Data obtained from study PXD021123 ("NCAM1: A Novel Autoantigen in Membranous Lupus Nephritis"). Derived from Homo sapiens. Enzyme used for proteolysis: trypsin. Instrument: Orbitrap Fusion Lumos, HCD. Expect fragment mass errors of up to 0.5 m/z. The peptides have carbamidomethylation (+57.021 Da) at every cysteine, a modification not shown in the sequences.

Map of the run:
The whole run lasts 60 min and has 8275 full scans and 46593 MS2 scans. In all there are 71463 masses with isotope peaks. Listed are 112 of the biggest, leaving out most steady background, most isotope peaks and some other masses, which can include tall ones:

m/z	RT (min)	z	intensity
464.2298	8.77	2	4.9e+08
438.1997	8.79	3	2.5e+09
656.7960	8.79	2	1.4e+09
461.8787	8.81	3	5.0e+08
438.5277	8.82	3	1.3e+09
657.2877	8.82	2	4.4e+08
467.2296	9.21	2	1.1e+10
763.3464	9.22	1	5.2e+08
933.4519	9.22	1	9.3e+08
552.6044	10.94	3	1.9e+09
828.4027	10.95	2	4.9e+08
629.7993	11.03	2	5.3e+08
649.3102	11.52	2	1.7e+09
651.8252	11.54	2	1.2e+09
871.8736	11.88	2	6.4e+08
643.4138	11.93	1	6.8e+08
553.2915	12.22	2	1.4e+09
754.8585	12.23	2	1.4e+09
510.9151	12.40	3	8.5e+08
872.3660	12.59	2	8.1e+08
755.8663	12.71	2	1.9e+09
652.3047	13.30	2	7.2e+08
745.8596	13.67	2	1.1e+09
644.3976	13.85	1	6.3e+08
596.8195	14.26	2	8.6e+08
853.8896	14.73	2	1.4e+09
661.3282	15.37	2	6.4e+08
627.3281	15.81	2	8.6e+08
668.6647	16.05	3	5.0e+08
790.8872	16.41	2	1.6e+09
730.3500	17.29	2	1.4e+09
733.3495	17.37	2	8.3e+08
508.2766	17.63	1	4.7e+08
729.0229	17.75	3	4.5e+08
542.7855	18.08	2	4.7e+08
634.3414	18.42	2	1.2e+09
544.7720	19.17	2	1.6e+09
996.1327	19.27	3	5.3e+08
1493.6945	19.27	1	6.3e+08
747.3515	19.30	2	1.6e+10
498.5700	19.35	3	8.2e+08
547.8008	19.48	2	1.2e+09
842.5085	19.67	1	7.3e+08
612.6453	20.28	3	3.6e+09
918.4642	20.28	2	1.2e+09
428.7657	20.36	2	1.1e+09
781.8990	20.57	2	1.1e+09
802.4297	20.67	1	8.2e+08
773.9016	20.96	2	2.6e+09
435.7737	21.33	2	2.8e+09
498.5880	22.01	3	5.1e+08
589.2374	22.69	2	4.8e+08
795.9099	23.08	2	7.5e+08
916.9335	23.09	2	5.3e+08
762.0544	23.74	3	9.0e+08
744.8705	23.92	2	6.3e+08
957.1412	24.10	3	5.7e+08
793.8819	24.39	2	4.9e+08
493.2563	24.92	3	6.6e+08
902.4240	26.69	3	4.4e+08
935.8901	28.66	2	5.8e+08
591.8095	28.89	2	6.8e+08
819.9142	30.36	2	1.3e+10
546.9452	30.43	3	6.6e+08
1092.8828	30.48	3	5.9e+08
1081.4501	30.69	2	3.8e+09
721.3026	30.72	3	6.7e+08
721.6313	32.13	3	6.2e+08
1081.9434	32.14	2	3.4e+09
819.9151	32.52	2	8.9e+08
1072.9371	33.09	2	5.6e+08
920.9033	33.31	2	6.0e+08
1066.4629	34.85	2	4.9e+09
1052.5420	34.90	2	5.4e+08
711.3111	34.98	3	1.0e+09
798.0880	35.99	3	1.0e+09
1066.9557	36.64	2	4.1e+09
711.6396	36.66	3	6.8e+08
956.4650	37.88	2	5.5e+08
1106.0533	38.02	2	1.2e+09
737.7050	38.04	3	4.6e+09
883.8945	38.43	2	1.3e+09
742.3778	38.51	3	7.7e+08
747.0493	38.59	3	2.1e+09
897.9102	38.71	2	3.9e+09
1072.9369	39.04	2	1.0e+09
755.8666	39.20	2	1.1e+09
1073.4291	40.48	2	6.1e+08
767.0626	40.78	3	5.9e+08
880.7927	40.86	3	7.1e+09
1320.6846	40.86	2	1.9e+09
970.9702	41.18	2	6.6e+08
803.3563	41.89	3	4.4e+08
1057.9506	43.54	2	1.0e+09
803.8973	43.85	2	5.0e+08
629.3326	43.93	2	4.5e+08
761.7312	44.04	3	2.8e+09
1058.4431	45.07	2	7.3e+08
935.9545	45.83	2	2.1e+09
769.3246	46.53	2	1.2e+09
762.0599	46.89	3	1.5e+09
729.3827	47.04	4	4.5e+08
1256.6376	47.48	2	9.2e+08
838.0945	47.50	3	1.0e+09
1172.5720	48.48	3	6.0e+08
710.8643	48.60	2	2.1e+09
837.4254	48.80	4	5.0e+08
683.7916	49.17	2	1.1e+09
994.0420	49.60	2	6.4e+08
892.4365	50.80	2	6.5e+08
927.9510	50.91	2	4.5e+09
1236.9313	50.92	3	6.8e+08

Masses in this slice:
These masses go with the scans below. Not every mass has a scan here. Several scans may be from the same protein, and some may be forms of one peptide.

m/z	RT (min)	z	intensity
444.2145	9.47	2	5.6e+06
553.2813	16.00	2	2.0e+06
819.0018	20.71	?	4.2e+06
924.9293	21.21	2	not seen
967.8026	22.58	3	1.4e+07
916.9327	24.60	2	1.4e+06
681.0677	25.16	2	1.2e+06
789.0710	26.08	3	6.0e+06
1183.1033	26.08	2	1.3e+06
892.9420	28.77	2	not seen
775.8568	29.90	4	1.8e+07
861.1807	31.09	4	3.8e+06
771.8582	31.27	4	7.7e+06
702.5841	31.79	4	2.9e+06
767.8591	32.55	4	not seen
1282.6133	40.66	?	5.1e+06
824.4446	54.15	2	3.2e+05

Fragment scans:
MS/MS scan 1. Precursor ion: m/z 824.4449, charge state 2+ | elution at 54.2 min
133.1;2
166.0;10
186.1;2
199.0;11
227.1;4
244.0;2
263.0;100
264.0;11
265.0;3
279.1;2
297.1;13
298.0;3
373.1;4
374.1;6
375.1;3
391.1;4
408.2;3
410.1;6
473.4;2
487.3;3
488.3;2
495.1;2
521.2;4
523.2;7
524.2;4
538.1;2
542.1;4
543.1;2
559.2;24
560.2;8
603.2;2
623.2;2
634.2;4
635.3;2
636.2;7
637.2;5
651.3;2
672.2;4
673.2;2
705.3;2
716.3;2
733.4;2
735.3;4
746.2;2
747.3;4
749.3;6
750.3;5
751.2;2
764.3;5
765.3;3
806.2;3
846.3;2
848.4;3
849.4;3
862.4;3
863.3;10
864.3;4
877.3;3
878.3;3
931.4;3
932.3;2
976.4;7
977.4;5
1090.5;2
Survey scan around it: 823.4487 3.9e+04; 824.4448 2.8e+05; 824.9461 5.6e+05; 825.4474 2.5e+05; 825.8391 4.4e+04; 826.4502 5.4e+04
Annotation: 166.0 is y1; 263.0 is y2; 391.1 is y3; 559.2 is y5; 672.2 is y6; 227.1 is b2; 716.3 is b6; 863.3 is b7; 976.4 is b8; 373.1 is y3-H2O; 374.1 is y3-NH3; 542.1 is y5-NH3; 846.3 is b7-NH3; 199.0 is a2; 560.2 is y5 isotope; 673.2 is y6 isotope; 864.3 is b7 isotope; 977.4 is b8 isotope
What it could be:
1) LLVQDFFLLPAQPM[Oxidation] 50%
2) LLVQDFFLLPAQP[Oxidation]M 50%
Too few site-determining ions to place the modification firmly.

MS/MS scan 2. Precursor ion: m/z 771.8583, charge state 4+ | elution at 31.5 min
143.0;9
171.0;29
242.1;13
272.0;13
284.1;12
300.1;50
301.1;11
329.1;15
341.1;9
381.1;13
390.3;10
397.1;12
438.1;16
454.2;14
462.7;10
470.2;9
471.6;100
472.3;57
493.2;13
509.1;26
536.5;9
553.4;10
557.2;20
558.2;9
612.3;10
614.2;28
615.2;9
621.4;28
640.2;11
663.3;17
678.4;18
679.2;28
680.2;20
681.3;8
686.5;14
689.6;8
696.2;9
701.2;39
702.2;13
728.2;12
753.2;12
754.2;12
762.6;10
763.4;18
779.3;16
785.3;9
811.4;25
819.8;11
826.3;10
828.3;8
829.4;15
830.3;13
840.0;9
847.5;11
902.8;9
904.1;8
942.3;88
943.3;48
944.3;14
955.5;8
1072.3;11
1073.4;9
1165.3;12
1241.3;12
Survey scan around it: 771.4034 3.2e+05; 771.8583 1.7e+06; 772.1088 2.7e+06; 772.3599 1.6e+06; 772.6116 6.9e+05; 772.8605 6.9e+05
Annotation: 272.0 is y2; 329.1 is y3; 557.2 is y5; 614.2 is y6; 701.2 is y7; 942.3 is y10; 471.6 is y10++; 621.4 is y13++; 811.4 is y17++; 840.0 is y18++; 904.1 is y19++; 171.0 is b2; 284.1 is b3; 341.1 is b4; 438.1 is b5; 679.2 is b8; 143.0 is a2; 829.4 is y9 or b18++; 558.2 is y5 isotope; 615.2 is y6 isotope; 702.2 is y7 isotope; 943.3 is y10 isotope
What it could be:
1) GLP[Oxidation]GPP[Oxidation]GAP[Oxidation]GPQGFQGPPGEP[Oxidation]GEP[Oxidation]GASGPMGPR 55%
2) GLP[Oxidation]GPP[Oxidation]GAPGPQGFQGPP[Oxidation]GEP[Oxidation]GEP[Oxidation]GASGPMGPR 10%
Too few site-determining ions to place the modification firmly.

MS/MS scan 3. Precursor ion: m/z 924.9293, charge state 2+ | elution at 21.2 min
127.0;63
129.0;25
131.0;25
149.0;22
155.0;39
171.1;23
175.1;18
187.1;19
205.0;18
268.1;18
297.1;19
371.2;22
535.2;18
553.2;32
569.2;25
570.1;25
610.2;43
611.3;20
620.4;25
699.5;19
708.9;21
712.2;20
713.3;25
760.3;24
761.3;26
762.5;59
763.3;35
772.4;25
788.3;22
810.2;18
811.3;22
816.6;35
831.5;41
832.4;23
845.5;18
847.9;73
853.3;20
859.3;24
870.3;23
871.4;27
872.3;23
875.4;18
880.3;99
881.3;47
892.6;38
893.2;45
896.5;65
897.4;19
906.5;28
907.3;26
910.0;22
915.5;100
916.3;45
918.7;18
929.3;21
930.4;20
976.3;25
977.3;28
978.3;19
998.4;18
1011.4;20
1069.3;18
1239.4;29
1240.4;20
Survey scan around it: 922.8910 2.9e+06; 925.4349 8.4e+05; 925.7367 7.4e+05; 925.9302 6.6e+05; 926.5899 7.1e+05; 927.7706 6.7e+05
Annotation: 175.1 is y1; 788.3 is y8; 859.3 is y9; 1239.4 is y13; 620.4 is y13++; 847.9 is y18++; 896.5 is y19++; 155.0 is b2; 268.1 is b3; 553.2 is b6; 610.2 is b7; 713.3 is y7-H2O; 1011.4 is y11-H2O; 535.2 is b6-H2O; 127.0 is a2; 297.1 is a4; 915.5 is p-H2O++; 611.3 is b7 isotope; 1240.4 is y13 isotope
What it could be:
1) GPP[Oxidation]GPMGPP[Oxidation]GLAGP[Oxidation]P[Oxidation]GESGR 30%

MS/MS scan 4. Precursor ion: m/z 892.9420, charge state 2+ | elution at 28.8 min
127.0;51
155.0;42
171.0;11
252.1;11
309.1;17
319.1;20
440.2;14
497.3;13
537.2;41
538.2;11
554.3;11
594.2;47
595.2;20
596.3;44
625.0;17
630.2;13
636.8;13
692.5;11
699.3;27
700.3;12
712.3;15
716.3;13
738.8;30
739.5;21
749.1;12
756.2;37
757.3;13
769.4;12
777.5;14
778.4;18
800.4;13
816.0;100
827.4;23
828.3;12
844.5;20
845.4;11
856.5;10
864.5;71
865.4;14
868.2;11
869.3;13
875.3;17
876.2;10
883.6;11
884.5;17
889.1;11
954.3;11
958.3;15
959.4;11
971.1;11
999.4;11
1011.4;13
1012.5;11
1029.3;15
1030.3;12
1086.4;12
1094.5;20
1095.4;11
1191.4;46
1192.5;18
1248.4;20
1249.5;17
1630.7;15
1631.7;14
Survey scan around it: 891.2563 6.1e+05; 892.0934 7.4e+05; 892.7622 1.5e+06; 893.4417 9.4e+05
Annotation: 319.1 is y3; 699.3 is y7; 756.2 is y8; 827.4 is y9; 1094.5 is y12; 1191.4 is y13; 596.3 is y13++; 1248.4 is y14; 625.0 is y14++; 738.8 is y16++; 1630.7 is y18; 816.0 is y18++; 864.5 is y19++; 155.0 is b2; 252.1 is b3; 309.1 is b4; 537.2 is b6; 594.2 is b7; 958.3 is b11; 1029.3 is b12; 1086.4 is b13; 1011.4 is b12-H2O; 127.0 is a2; 538.2 is b6 isotope; 595.2 is b7 isotope; 700.3 is y7 isotope; 757.3 is y8 isotope; 828.3 is y9 isotope; 959.4 is b11 isotope; 1030.3 is b12 isotope; 1095.4 is y12 isotope; 1192.5 is y13 isotope; 1249.5 is y14 isotope; 1631.7 is y18 isotope
What it could be:
1) GPPGPMGPPGLAGPPGESGR 99%

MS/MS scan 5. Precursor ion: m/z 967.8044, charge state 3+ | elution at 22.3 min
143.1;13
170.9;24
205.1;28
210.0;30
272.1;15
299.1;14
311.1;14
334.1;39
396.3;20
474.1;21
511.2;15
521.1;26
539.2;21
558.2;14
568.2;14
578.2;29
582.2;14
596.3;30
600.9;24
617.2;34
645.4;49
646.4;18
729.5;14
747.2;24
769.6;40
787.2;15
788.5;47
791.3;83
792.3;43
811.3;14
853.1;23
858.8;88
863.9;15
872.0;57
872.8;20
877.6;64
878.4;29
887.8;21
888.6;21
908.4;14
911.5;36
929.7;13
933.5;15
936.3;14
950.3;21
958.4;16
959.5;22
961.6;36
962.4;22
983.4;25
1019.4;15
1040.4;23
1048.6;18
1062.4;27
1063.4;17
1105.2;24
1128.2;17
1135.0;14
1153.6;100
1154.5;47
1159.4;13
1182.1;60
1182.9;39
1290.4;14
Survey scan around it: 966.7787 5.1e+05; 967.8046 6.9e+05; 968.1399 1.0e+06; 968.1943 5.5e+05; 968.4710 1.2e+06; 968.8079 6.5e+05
Annotation: 645.4 is y7; 729.5 is y16++; 872.0 is y19++; 936.3 is y21++; 1048.6 is y24++; 1105.2 is y25++; 1153.6 is y26++; 769.6 is y26+++; 1182.1 is y27++; 858.8 is y29+++; 877.6 is y30+++; 911.5 is y31+++; 170.9 is b2; 272.1 is b3; 539.2 is b6; 596.3 is b7; 1159.4 is b14; 311.1 is b4-H2O; 578.2 is b7-H2O; 143.1 is a2; 787.2 is b18++ or y17++; 788.5 is y27+++ or b9-H2O; 646.4 is y7 isotope
What it could be:
1) GLTGPIGPP[Oxidation]GPAGAP[Oxidation]GDKGESGPSGP[Oxidation]AGP[Oxidation]TGAR 10%
2) GLTGPIGPP[Oxidation]GPAGAP[Oxidation]GDKGESGP[Oxidation]SGPAGP[Oxidation]TGAR 10%
3) GLTGPIGPP[Oxidation]GPAGAP[Oxidation]GDKGESGP[Oxidation]SGP[Oxidation]AGPTGAR 5%
Too few site-determining ions to place the modification firmly.

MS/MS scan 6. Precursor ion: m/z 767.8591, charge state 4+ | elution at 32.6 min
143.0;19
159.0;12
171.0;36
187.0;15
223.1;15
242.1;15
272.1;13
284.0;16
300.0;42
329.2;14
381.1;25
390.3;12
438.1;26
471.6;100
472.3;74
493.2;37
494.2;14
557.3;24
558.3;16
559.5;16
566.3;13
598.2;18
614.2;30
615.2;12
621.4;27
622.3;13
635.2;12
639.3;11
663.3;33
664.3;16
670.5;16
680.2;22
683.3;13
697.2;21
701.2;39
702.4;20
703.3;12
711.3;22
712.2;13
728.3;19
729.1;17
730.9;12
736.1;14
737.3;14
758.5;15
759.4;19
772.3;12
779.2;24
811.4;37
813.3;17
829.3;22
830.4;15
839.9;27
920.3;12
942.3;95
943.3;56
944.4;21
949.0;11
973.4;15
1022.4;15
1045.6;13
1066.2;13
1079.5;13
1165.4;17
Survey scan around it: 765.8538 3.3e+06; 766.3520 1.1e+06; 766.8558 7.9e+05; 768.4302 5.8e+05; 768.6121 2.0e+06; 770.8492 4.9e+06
Annotation: 272.1 is y2; 329.2 is y3; 557.3 is y5; 614.2 is y6; 701.2 is y7; 772.3 is y8; 829.3 is y9; 942.3 is y10; 471.6 is y10++; 621.4 is y13++; 811.4 is y17++; 839.9 is y18++; 171.0 is b2; 284.0 is b3; 438.1 is b5; 663.3 is b8; 143.0 is a2; 615.2 is y6 isotope; 664.3 is b8 isotope; 702.4 is y7 isotope; 830.4 is y9 isotope; 943.3 is y10 isotope
What it could be:
1) GLP[Oxidation]GPPGAP[Oxidation]GPQGFQGPPGEP[Oxidation]GEP[Oxidation]GASGPMGPR 30%

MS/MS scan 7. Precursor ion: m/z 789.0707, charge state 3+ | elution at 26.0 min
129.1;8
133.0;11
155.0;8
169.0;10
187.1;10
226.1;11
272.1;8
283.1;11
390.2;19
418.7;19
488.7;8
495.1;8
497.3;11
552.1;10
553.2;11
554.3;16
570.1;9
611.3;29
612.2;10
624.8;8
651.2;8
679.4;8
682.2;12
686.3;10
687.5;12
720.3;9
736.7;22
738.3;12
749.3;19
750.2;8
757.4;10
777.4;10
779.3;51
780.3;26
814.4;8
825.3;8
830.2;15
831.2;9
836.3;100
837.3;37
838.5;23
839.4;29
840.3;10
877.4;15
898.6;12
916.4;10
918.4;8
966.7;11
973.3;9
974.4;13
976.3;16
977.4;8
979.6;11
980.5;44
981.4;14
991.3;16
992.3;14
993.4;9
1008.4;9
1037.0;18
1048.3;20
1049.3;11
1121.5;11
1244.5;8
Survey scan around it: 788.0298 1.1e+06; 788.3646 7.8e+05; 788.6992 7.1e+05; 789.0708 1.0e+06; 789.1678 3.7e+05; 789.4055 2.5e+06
Annotation: 272.1 is y2; 554.3 is y5; 611.3 is y6; 682.2 is y7; 779.3 is y8; 390.2 is y8++; 836.3 is y9; 418.7 is y9++; 497.3 is y10++; 1121.5 is y12; 814.4 is y18++; 898.6 is y20++; 187.1 is b2; 570.1 is b7; 738.3 is b9; 991.3 is b12; 1048.3 is b13; 1244.5 is b15; 651.2 is b16++; 976.3 is y10-NH3; 169.0 is b2-H2O; 495.1 is b6-H2O; 552.1 is b7-H2O; 720.3 is b9-H2O; 612.2 is y6 isotope; 780.3 is y8 isotope; 837.3 is y9 isotope; 977.4 is y10-NH3 isotope; 1049.3 is b13 isotope
What it could be:
1) GETGPAGPAGPVGPVGAR[Deamidated]GPAGPQGPR 95%

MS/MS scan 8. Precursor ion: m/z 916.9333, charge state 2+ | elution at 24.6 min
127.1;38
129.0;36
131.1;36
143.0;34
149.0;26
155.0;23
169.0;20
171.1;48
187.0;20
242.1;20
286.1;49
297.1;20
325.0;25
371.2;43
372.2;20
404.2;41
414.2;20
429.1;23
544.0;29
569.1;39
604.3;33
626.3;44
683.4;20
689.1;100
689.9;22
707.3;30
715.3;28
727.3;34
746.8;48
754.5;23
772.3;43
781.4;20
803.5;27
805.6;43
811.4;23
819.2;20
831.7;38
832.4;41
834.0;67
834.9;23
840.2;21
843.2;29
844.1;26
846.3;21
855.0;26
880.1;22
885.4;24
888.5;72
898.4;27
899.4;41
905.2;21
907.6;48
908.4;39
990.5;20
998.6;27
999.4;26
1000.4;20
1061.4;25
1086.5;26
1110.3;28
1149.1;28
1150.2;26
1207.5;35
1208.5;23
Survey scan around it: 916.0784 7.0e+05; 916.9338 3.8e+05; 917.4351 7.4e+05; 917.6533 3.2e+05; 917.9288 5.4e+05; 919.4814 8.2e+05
Annotation: 715.3 is y7; 772.3 is y8; 843.2 is y9; 1110.3 is y12; 1207.5 is y13; 604.3 is y13++; 888.5 is y19++; 155.0 is b2; 325.0 is b4; 569.1 is b6; 626.3 is b7; 990.5 is b11; 1061.4 is b12; 404.2 is b5-H2O; 127.1 is a2; 297.1 is a4; 907.6 is p-H2O++; 1208.5 is y13 isotope
What it could be:
1) GPP[Oxidation]GPM[Oxidation]GPPGLAGPP[Oxidation]GESGR 15%
2) GP[Oxidation]P[Oxidation]GPMGPPGLAGPP[Oxidation]GESGR 10%
Too few site-determining ions to place the modification firmly.

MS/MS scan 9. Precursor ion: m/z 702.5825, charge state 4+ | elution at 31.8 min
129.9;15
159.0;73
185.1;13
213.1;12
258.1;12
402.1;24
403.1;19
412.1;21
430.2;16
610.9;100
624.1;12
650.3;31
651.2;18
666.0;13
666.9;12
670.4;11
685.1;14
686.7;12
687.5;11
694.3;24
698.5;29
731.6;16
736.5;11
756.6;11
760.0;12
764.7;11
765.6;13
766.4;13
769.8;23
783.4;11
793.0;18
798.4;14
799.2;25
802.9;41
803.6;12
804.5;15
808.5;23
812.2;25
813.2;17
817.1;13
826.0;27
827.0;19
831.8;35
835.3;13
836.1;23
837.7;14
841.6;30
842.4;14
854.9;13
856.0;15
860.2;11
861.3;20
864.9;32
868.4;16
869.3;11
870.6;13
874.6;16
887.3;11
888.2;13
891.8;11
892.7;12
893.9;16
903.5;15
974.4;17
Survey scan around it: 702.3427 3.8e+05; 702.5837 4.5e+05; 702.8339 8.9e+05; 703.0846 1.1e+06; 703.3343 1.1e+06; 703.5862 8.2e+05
Annotation: nothing assigned
What it could be: no peptide assigned

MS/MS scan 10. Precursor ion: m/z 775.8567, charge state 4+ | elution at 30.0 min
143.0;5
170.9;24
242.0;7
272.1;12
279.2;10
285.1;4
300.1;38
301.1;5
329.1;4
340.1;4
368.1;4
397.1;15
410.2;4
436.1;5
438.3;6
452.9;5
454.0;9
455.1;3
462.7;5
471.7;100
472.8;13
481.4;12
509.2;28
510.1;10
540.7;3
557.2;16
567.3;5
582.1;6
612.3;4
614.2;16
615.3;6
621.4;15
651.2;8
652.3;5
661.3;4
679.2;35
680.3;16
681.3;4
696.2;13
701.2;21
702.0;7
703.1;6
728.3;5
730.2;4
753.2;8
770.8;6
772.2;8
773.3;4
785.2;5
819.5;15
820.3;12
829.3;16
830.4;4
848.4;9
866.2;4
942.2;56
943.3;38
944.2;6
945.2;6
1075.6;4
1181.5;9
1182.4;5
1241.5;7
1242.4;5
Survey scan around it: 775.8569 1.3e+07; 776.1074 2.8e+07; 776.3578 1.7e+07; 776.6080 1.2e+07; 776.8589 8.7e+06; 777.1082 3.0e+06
Annotation: 272.1 is y2; 329.1 is y3; 557.2 is y5; 279.2 is y5++; 614.2 is y6; 701.2 is y7; 772.2 is y8; 829.3 is y9; 942.2 is y10; 471.7 is y10++; 1241.5 is y13; 621.4 is y13++; 770.8 is y16++; 819.5 is y17++; 170.9 is b2; 679.2 is b8; 661.3 is b8-H2O; 410.2 is a5; 615.3 is y6 isotope; 680.3 is b8 isotope; 773.3 is y8 isotope; 830.4 is y9 isotope; 943.3 is y10 isotope; 1242.4 is y13 isotope
What it could be:
1) GLP[Oxidation]GPP[Oxidation]GAP[Oxidation]GPQGFQGPP[Oxidation]GEP[Oxidation]GEP[Oxidation]GASGPMGPR 30%

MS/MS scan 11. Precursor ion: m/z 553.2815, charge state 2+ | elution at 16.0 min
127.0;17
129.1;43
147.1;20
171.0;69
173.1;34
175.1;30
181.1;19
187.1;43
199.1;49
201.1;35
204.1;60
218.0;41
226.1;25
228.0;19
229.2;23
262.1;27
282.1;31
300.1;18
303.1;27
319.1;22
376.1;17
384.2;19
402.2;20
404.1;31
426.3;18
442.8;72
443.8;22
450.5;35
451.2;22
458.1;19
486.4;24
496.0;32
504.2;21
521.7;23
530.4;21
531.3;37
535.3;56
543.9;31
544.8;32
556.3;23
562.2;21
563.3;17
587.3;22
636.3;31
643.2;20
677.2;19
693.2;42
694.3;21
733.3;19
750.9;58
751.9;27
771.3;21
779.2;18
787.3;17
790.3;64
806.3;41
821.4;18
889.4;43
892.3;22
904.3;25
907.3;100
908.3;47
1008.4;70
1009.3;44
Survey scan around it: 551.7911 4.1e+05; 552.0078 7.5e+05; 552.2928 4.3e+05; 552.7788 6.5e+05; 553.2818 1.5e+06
Annotation: 147.1 is y1; 204.1 is y2; 303.1 is y3; 404.1 is y4; 693.2 is y6; 806.3 is y7; 907.3 is y8; 1008.4 is y9; 199.1 is b2; 300.1 is b3; 129.1 is y1-H2O; 181.1 is b2-H2O; 282.1 is b3-H2O; 171.0 is a2; 543.9 is p-H2O++; 694.3 is y6 isotope; 908.3 is y8 isotope; 1009.3 is y9 isotope
What it could be:
1) PTTLCETVGK 99%

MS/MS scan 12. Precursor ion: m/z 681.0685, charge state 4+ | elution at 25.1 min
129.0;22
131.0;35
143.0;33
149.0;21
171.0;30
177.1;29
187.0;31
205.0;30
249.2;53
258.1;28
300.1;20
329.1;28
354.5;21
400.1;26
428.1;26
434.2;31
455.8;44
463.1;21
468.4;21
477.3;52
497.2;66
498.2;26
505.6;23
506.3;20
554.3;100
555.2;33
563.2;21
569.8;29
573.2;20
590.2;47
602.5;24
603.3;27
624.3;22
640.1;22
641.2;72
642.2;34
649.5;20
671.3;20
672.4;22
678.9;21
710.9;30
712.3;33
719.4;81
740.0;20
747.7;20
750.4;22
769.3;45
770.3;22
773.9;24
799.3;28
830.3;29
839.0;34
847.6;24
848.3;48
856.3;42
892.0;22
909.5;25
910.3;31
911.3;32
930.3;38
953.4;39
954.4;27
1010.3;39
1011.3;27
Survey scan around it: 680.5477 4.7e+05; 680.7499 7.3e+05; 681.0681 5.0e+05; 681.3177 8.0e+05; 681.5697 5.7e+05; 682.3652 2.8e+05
Annotation: nothing assigned
What it could be: unassigned

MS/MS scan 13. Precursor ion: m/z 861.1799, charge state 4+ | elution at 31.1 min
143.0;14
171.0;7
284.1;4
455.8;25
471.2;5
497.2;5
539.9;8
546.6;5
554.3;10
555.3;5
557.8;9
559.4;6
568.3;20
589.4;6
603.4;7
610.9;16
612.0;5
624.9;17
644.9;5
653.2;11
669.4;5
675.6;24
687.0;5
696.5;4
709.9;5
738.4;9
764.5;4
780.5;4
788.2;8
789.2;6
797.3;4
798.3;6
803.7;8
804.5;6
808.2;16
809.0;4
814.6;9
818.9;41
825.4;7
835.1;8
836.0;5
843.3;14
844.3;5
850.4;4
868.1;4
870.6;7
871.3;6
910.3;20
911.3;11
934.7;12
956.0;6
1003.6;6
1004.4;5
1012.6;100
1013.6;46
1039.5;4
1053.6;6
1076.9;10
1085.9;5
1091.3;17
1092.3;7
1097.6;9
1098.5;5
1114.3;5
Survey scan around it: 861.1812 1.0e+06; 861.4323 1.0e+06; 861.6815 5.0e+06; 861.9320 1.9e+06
Annotation: nothing assigned
What it could be: none found

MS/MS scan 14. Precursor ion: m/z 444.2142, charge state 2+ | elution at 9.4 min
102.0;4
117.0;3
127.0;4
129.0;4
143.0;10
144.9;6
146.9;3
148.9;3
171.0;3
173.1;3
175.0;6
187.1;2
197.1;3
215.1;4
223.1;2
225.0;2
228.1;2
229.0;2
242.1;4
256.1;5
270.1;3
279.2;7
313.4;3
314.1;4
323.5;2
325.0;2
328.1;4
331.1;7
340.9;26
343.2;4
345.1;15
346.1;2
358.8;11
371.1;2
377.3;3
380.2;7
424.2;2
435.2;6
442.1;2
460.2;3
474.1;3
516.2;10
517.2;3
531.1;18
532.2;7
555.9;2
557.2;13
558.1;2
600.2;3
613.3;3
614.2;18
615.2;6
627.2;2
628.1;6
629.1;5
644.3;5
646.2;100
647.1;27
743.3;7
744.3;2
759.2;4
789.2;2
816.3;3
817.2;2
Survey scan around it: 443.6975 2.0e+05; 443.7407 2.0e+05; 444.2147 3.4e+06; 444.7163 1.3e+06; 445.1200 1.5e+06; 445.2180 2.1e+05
Annotation: 175.0 is y1; 474.1 is y4; 531.1 is y5; 646.2 is y6; 743.3 is y7; 144.9 is b2; 242.1 is b3; 127.0 is b2-H2O; 117.0 is a2; 614.2 is a7; 532.2 is y5 isotope; 647.1 is y6 isotope; 744.3 is y7 isotope
What it could be:
1) GSPDGDLAR 99%

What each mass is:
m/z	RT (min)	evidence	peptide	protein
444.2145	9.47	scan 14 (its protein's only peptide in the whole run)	GSPDGDLAR	KIF12 (rests on one peptide)
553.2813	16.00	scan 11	PTTLCETVGK	UGT2A3
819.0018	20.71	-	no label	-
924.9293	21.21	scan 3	GPP[Oxidation]GPMGPP[Oxidation]GLAGP[Oxidation]P[Oxidation]GESGR (only a guess)	COL1A1, if the peptide is right
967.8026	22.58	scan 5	GLTGPIGPP[Oxidation]GPAGAP[Oxidation]GDKGESGPSGP[Oxidation]AGP[Oxidation]TGAR (only a guess)	COL1A1, if the peptide is right
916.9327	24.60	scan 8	GPP[Oxidation]GPM[Oxidation]GPPGLAGPP[Oxidation]GESGR (only a guess)	COL1A1, if the peptide is right
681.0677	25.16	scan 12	no label	-
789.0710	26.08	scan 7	GETGPAGPAGPVGPVGAR[Deamidated]GPAGPQGPR	COL1A1
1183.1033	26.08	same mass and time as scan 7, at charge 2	GETGPAGPAGPVGPVGAR[Deamidated]GPAGPQGPR	COL1A1
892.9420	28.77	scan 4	GPPGPMGPPGLAGPPGESGR	COL1A1
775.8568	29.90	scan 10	GLP[Oxidation]GPP[Oxidation]GAP[Oxidation]GPQGFQGPP[Oxidation]GEP[Oxidation]GEP[Oxidation]GASGPMGPR (only a guess)	COL1A1, if the peptide is right
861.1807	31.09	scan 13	no label	-
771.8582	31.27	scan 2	GLP[Oxidation]GPP[Oxidation]GAP[Oxidation]GPQGFQGPPGEP[Oxidation]GEP[Oxidation]GASGPMGPR (uncertain)	COL1A1, if the peptide is right
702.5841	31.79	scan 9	no label	-
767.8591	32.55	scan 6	GLP[Oxidation]GPPGAP[Oxidation]GPQGFQGPPGEP[Oxidation]GEP[Oxidation]GASGPMGPR (only a guess)	COL1A1, if the peptide is right
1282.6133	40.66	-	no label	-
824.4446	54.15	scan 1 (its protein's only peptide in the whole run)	LLVQDFFLLPAQPM[Oxidation] (site uncertain)	KMO (rests on one peptide)

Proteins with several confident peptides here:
- Scans 4 and 7: 2 peptides of Collagen alpha-1(I) chain (COL1A1, P02452). These scans cover residues 995-1014 and 1067-1093 of its 1464 residues. Scans 2, 3, 5, 6, 8 and 10 may belong here too.